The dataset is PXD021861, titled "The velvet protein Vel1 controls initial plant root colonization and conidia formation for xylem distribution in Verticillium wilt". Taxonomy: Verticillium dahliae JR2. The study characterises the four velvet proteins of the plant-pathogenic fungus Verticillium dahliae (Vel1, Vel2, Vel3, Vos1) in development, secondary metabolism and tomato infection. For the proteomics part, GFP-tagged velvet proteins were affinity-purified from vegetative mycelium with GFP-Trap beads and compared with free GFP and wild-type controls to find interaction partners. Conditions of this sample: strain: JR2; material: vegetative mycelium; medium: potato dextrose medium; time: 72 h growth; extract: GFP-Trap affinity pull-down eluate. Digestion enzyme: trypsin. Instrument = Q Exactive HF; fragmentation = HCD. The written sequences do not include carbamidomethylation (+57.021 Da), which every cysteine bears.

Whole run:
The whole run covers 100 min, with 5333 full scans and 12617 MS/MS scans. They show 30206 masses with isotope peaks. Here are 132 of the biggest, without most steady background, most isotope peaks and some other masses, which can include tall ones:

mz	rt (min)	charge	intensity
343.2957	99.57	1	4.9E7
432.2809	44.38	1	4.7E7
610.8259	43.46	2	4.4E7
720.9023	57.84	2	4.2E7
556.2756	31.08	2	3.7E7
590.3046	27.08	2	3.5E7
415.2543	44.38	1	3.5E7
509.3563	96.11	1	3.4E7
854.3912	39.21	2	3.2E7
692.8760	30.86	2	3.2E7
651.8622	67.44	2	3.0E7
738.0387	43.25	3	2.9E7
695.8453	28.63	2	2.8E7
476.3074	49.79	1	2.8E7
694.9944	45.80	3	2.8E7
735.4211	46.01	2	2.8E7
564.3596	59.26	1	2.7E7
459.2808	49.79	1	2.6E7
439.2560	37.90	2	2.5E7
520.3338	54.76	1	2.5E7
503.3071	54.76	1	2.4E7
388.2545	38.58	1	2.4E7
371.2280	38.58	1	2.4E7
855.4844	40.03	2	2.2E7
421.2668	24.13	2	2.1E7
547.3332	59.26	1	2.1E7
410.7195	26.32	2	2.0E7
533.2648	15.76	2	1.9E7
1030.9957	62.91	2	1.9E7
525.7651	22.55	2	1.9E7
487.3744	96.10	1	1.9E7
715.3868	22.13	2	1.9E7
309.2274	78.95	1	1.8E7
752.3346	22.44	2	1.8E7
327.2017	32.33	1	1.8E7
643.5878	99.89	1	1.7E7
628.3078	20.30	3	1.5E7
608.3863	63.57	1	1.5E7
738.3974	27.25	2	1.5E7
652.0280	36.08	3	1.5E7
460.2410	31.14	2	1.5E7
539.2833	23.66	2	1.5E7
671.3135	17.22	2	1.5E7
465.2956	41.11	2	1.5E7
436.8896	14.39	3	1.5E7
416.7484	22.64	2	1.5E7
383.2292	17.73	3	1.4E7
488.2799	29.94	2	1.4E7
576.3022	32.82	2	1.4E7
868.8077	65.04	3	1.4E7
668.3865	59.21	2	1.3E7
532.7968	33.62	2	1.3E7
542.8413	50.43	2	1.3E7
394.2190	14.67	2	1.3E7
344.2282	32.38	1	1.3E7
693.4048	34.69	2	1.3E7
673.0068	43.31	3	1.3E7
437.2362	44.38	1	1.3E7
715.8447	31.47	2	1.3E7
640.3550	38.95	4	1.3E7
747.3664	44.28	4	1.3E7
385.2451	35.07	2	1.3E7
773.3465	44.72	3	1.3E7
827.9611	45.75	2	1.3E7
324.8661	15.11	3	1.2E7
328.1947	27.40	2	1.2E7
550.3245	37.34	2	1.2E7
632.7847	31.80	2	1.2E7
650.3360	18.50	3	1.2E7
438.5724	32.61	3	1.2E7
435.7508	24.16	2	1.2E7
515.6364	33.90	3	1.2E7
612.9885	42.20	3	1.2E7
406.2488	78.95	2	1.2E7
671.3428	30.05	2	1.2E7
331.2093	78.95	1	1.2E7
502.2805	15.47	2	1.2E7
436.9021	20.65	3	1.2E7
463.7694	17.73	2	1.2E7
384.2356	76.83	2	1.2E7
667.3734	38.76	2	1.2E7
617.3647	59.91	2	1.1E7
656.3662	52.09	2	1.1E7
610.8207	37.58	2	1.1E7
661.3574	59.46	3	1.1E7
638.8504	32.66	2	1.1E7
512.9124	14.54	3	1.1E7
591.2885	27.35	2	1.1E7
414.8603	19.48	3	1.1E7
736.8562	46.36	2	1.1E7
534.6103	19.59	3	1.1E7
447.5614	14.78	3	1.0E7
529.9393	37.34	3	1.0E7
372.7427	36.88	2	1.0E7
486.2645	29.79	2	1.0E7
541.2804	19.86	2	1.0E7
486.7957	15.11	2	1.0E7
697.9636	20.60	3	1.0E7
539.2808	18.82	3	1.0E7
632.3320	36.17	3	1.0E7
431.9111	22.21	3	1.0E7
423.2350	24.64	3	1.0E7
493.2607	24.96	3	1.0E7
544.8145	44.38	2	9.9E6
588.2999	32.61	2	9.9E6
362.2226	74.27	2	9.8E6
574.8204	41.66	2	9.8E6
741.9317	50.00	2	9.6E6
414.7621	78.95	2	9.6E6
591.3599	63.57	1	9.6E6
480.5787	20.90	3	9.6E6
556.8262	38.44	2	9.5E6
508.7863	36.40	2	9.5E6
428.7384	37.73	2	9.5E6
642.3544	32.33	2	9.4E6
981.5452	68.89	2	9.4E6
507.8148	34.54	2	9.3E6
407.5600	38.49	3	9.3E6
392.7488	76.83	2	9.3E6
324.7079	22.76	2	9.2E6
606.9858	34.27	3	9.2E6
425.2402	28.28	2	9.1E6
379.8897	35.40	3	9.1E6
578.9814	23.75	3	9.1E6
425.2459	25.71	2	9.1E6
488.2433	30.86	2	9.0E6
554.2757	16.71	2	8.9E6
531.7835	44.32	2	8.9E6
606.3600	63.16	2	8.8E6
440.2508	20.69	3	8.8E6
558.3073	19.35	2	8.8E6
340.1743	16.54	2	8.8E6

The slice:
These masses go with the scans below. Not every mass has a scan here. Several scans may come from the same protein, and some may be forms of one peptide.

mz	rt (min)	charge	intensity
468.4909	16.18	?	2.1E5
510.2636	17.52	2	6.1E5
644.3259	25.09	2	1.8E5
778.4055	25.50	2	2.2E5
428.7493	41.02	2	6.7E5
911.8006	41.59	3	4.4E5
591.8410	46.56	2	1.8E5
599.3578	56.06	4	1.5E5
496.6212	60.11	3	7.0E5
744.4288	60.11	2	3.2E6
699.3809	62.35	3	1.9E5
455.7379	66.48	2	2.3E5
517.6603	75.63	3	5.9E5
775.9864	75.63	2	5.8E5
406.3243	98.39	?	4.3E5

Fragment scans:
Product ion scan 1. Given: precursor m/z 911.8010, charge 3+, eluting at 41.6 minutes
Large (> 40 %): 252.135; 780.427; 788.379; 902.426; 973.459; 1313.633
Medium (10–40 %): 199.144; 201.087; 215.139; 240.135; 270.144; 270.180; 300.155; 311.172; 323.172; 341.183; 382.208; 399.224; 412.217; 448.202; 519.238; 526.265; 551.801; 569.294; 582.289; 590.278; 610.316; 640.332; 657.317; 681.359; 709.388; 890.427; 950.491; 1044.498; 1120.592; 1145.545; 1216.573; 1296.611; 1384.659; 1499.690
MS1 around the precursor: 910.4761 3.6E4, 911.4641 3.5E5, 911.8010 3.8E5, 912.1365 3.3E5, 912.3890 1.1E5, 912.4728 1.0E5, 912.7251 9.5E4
Hits: unknown

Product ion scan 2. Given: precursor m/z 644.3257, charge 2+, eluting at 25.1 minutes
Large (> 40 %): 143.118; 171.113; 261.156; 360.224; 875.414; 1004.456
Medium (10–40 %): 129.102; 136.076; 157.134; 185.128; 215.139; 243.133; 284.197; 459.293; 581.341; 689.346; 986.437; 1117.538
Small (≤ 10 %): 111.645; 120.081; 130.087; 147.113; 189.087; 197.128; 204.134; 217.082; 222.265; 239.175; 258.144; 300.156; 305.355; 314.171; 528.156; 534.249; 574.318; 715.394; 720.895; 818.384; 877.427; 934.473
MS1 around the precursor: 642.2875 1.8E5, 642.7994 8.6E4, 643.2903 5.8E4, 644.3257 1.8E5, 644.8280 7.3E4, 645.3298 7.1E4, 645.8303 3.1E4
Hits:
1) VALEGEDDVVGGK - firm, 99%
Source protein: MoaB/Mog domain-containing protein (BJF96_g3513, A0AA44WNZ8)
Peak annotations: 129.102 [y(1)-H2O+], 130.087 [y(1)-NH3+], 143.118 [a(2)+], 147.113 [y(1)+], 157.134 [internal-AL-CO], 171.113 [b(2)+], 185.128 [internal-AL], 204.134 [y(2)+], 215.139 [internal-LE-CO], 243.133 [internal-LE], 261.156 [y(3)+], 284.197 [b(3)+], 300.156 [internal-LEG], 314.171 [internal-ALE], 360.224 [y(4)+], 459.293 [y(5)+], 574.318 [y(6)+], 689.346 [y(7)+], 818.384 [y(8)+], 875.414 [y(9)+], 986.437 [y(10)-H2O+], 1004.456 [y(10)+], 1117.538 [y(11)+]

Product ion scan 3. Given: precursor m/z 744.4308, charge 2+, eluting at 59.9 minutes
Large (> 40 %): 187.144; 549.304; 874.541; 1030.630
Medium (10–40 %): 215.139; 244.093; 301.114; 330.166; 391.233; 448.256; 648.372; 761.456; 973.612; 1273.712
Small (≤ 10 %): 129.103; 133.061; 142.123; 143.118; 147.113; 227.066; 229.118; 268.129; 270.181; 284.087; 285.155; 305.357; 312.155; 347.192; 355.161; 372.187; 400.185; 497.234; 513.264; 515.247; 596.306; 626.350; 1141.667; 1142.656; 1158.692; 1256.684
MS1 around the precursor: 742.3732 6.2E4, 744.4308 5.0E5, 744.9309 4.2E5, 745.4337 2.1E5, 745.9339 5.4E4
Hits:
1) TLDQGVLLVTGPFK - firm, 99%
Source protein: 60S ribosomal protein L6 (BJF96_g4829, A0A2J8C4L0)
Peak annotations: 129.103 [y(1)-H2O+], 147.113 [y(1)+], 187.144 [a(2)+], 215.139 [b(2)+], 229.118 [internal-LD], 244.093 [internal-DQ], 270.181 [internal-GVL], 285.155 [internal-QGV], 301.114 [internal-DQG], 312.155 [b(3)-H2O+], 330.166 [b(3)+], 391.233 [y(3)+], 400.185 [internal-DQGV], 448.256 [y(4)+], 497.234 [b(5)-H2O+], 515.247 [b(5)+], 549.304 [y(5)+], 596.306 [b(6)-H2O+], 648.372 [y(6)+], 761.456 [y(7)+], 874.541 [y(8)+], 973.612 [y(9)+], 1030.630 [y(10)+], 1141.667 [y(11)-NH3+], 1158.692 [y(11)+], 1256.684 [y(12)-NH3+], 1273.712 [y(12)+]

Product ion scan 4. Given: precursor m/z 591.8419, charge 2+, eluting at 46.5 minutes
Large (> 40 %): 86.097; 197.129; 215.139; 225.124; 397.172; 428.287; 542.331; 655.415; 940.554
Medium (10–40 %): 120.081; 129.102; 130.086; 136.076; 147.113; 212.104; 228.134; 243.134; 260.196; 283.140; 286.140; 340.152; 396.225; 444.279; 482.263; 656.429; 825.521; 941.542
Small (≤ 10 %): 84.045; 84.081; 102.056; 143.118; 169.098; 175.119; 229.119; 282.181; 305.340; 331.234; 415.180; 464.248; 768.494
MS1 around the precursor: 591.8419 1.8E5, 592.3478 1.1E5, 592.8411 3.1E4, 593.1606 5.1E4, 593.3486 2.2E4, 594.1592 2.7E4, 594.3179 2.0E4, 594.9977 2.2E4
Hits:
1) ELDGLINPALK - firm, 99%
Source protein: Ubiquitin carboxyl-terminal hydrolase (BJF96_g10144, A0AA44W7X4)
Peak annotations: 84.045 [E-H2O immonium], 84.081 [K-NH3 immonium], 86.097 [L/I immonium], 102.056 [a(1)+], 129.102 [y(1)-H2O+], 130.086 [y(1)-NH3+], 147.113 [y(1)+], 169.098 [internal-PA], 212.104 [internal-NP], 215.139 [a(2)+], 225.124 [b(2)-H2O+], 228.134 [internal-IN], 229.119 [internal-LD], 243.134 [b(2)+], 260.196 [y(2)+], 282.181 [internal-PAL], 283.140 [internal-NPA], 286.140 [internal-LDG], 331.234 [y(3)+], 340.152 [b(3)-H2O+], 396.225 [internal-INPA], 397.172 [b(4)-H2O+], 415.180 [b(4)+], 428.287 [y(4)+], 542.331 [y(5)+], 655.415 [y(6)+], 768.494 [y(7)+], 825.521 [y(8)+], 940.554 [y(9)+]

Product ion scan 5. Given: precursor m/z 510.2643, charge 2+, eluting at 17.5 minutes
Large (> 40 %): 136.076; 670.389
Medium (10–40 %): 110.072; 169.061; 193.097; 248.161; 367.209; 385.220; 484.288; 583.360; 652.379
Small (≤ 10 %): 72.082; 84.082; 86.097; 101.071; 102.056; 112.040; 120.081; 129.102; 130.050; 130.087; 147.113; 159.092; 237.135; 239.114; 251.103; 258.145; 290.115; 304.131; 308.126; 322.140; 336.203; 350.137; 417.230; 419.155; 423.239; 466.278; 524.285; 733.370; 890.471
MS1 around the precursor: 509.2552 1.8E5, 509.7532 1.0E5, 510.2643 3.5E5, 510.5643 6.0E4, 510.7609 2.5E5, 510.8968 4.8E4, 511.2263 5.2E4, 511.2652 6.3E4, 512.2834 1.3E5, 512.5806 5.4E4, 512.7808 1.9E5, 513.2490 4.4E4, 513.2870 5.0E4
Hits:
1) [Acetyl]-SGYSVVHTK - firm, 99%
Source protein: Uncharacterized protein (BJF96_g7005, A0A444S247)
Peak annotations: 72.082 [V immonium], 84.082 [K-NH3 immonium], 102.056 [a(1)+], 110.072 [H immonium], 129.102 [y(1)-H2O+], 130.050 [b(1)+], 130.087 [y(1)-NH3+], 136.076 [Y immonium], 147.113 [y(1)+], 169.061 [b(2)-H2O+], 237.135 [internal-VH], 239.114 [internal-HT], 248.161 [y(2)+], 251.103 [internal-YS], 290.115 [internal-GYS-H2O], 308.126 [internal-GYS], 322.140 [a(3)+], 336.203 [internal-VVH], 350.137 [b(3)+], 367.209 [y(3)-H2O+], 385.220 [y(3)+], 417.230 [y(7)++], 419.155 [b(4)-H2O+], 423.239 [internal-SVVH], 466.278 [y(4)-H2O+], 484.288 [y(4)+], 583.360 [y(5)+], 652.379 [y(6)-H2O+], 670.389 [y(6)+], 890.471 [y(8)+]

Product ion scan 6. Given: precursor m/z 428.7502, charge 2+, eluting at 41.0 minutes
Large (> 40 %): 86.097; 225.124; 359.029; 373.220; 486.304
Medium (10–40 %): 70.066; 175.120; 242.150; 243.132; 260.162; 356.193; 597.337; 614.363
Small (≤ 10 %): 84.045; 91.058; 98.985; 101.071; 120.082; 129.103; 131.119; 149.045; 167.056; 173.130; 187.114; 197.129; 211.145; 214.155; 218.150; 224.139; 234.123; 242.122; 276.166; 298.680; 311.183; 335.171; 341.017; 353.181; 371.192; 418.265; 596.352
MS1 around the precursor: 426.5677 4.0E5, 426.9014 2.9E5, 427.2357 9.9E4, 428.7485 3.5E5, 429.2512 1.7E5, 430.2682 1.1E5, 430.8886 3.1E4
Hits:
1) [Acetyl]-SLQIPTR - firm, 99%
Source protein: Mannose-1-phosphate guanyltransferase (BJF96_g8063, A0A2J8DF84)
Peak annotations: 70.066 [P immonium], 84.045 [Q-NH3 immonium], 86.097 [L/I immonium], 101.071 [Q immonium], 175.120 [y(1)+], 211.145 [internal-IP], 214.155 [internal-LQ-CO], 225.124 [b(2)-H2O+], 242.150 [internal-LQ], 243.132 [b(2)+], 276.166 [y(2)+], 298.680 [y(5)-H2O++], 353.181 [b(3)-H2O+], 356.193 [y(3)-NH3+], 371.192 [b(3)+], 373.220 [y(3)+], 486.304 [y(4)+], 596.352 [y(5)-H2O+], 597.337 [y(5)-NH3+], 614.363 [y(5)+]

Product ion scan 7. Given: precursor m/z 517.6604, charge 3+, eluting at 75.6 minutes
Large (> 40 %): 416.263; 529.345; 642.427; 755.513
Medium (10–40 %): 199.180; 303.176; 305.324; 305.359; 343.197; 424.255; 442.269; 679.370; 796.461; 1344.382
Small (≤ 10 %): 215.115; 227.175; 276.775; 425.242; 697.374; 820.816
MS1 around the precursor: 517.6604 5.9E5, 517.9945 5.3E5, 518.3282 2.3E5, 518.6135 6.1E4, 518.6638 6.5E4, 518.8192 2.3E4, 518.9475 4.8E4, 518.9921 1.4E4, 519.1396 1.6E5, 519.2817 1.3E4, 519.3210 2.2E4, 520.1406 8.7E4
Hits:
1) QTLVPGTVLILLAGR - firm, 99%
Source protein: 60S ribosomal protein L6 (BJF96_g4829, A0A2J8C4L0)
Peak annotations: 199.180 [internal-LI-CO], 215.115 [y(2)-NH3+], 227.175 [internal-LI], 303.176 [y(3)+], 343.197 [b(3)+], 416.263 [y(4)+], 424.255 [b(4)-H2O+], 425.242 [b(4)-NH3+], 442.269 [b(4)+], 529.345 [y(5)+], 642.427 [y(6)+], 679.370 [b(7)-H2O+], 697.374 [b(7)+], 755.513 [y(7)+], 796.461 [b(8)+]

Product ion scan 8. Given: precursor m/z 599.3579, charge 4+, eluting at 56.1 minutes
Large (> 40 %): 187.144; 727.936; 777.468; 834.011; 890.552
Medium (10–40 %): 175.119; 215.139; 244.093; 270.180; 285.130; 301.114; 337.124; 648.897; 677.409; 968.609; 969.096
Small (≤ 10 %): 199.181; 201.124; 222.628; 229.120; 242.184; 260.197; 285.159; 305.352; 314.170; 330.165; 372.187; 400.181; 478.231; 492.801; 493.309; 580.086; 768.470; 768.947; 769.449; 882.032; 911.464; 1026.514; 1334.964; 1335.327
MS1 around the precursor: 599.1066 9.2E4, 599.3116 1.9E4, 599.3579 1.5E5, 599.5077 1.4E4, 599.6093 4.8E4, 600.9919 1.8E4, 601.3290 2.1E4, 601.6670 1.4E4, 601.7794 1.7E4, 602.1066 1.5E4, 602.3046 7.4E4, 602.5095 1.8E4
Hits:
1) TLDQGVLLVTGPFKINGVPLRR picked at isotope +1 - good, 90%
Source protein: 60S ribosomal protein L6 (BJF96_g4829, A0A2J8C4L0)
Peak annotations: 175.119 [y(1)+], 187.144 [a(2)+], 201.124 [internal-VT], 215.139 [b(2)+], 229.120 [internal-LD], 242.184 [internal-KI], 244.093 [internal-DQ], 270.180 [internal-GVL], 301.114 [internal-DQG], 330.165 [b(3)+], 400.181 [internal-DQGV], 648.897 [y(11)++], 677.409 [y(12)++], 727.936 [y(13)++], 768.470 [y(14)-H2O++], 768.947 [y(14)-NH3++], 769.449 [y(14)-NH3++ isotope], 777.468 [y(14)++], 834.011 [y(15)++], 882.032 [y(16)-NH3++], 890.552 [y(16)++]

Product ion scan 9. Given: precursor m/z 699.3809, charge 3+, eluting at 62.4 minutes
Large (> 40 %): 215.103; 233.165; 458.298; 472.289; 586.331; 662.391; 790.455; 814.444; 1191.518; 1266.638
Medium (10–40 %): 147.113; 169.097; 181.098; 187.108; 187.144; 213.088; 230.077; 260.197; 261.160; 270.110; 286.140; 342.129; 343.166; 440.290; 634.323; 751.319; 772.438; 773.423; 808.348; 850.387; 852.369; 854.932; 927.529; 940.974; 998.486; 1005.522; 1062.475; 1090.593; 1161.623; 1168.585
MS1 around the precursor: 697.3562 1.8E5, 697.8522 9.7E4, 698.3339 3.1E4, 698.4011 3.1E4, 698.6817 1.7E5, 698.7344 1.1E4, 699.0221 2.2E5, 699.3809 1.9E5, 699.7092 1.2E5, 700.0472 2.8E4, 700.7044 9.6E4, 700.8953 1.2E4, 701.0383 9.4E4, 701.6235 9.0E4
Hits:
1) LFESDKTLAYLDINPLSR picked at isotope +1 - good, 90%
Source protein: Adenosine 5'-monophosphoramidase HNT1 (BJF96_g9035, A0A2J8F976)
Peak annotations: 233.165 [a(2)+], 261.160 [b(2)+], 472.289 [y(4)+], 586.331 [y(5)+], 814.444 [y(7)+], 927.529 [y(8)+], 1005.522 [b(9)+], 1090.593 [y(9)+], 1161.623 [y(10)+], 1168.585 [b(10)+]

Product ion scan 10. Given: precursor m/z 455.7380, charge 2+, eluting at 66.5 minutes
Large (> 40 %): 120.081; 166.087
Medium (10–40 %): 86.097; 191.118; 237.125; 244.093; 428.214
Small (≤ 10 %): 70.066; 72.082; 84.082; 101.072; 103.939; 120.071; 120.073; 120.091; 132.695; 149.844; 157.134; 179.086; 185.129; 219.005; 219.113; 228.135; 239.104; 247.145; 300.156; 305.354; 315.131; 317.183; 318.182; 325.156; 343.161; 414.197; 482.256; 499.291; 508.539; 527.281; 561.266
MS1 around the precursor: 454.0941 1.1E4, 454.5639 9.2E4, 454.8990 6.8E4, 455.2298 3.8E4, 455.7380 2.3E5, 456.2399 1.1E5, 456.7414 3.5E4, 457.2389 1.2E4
Hits:
1) LADQVFAF - firm, 99%
Source protein: NADH-cytochrome b5 reductase (BJF96_g1650, A0A2J8FCR7)
Peak annotations: 72.082 [V immonium], 86.097 [L/I immonium], 101.072 [Q immonium], 120.081 [F immonium], 157.134 [a(2)+], 166.087 [y(1)+], 185.129 [b(2)+], 219.113 [y(2)-H2O+], 228.135 [internal-QV], 237.125 [y(2)+], 244.093 [internal-DQ], 247.145 [internal-VF], 300.156 [b(3)+], 315.131 [internal-ADQ], 318.182 [internal-VFA], 343.161 [internal-DQV], 414.197 [internal-ADQV], 428.214 [b(4)+], 499.291 [a(5)+], 527.281 [b(5)+]

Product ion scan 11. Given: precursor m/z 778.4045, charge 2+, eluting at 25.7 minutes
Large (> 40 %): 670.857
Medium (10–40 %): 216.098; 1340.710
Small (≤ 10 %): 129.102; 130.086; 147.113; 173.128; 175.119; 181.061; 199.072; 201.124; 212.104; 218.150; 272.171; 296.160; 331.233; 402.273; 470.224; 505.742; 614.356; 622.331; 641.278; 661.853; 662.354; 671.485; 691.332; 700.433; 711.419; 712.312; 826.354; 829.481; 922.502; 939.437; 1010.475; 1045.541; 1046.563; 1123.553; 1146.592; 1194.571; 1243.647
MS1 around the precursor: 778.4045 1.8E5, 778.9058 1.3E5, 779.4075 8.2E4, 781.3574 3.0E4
Hits:
1) SQPPTSEEANLALAK - firm, 99%
Source protein: Uncharacterized protein (BJF96_g5127, A0A2J8E0V4)
Peak annotations: 129.102 [y(1)-H2O+], 130.086 [y(1)-NH3+], 147.113 [y(1)+], 199.072 [b(2)-NH3+], 201.124 [y(2)-NH3+], 216.098 [b(2)+], 218.150 [y(2)+], 296.160 [internal-PPT], 331.233 [y(3)+], 402.273 [y(4)+], 622.331 [y(12)++], 641.278 [internal-PPTSEE], 661.853 [y(13)-H2O++], 662.354 [y(13)-NH3++], 670.857 [y(13)++], 700.433 [y(7)+], 829.481 [y(8)+], 1045.541 [y(10)+], 1146.592 [y(11)+], 1243.647 [y(12)+], 1340.710 [y(13)+]

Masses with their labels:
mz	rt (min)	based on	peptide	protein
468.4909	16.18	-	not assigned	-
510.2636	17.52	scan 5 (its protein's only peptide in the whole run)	[Acetyl]-SGYSVVHTK	Uncharacterized protein (A0A444S247) (rests on one peptide)
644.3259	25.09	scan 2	VALEGEDDVVGGK	MoaB/Mog domain-containing protein (A0AA44WNZ8)
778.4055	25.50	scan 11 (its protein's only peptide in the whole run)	SQPPTSEEANLALAK	Uncharacterized protein (A0A2J8E0V4) (rests on one peptide)
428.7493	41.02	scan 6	[Acetyl]-SLQIPTR	Mannose-1-phosphate guanyltransferase (A0A2J8DF84)
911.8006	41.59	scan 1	not assigned	-
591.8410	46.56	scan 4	ELDGLINPALK	Ubiquitin carboxyl-terminal hydrolase (A0AA44W7X4)
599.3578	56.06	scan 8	TLDQGVLLVTGPFKINGVPLRR picked at isotope +1	60S ribosomal protein L6 (A0A2J8C4L0)
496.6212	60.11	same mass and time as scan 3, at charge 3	TLDQGVLLVTGPFK	60S ribosomal protein L6 (A0A2J8C4L0)
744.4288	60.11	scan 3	TLDQGVLLVTGPFK	60S ribosomal protein L6 (A0A2J8C4L0)
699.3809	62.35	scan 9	LFESDKTLAYLDINPLSR picked at isotope +1	Adenosine 5'-monophosphoramidase HNT1 (A0A2J8F976)
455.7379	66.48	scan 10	LADQVFAF	NADH-cytochrome b5 reductase (A0A2J8FCR7)
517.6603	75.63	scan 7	QTLVPGTVLILLAGR	60S ribosomal protein L6 (A0A2J8C4L0)
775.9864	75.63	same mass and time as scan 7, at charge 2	QTLVPGTVLILLAGR	60S ribosomal protein L6 (A0A2J8C4L0)
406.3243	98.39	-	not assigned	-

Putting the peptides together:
- Scans 3, 7 and 8: 3 peptides of 60S ribosomal protein L6 (BJF96_g4829, A0A2J8C4L0). These scans cover residues 52-66 and 77-98 of its 202 residues.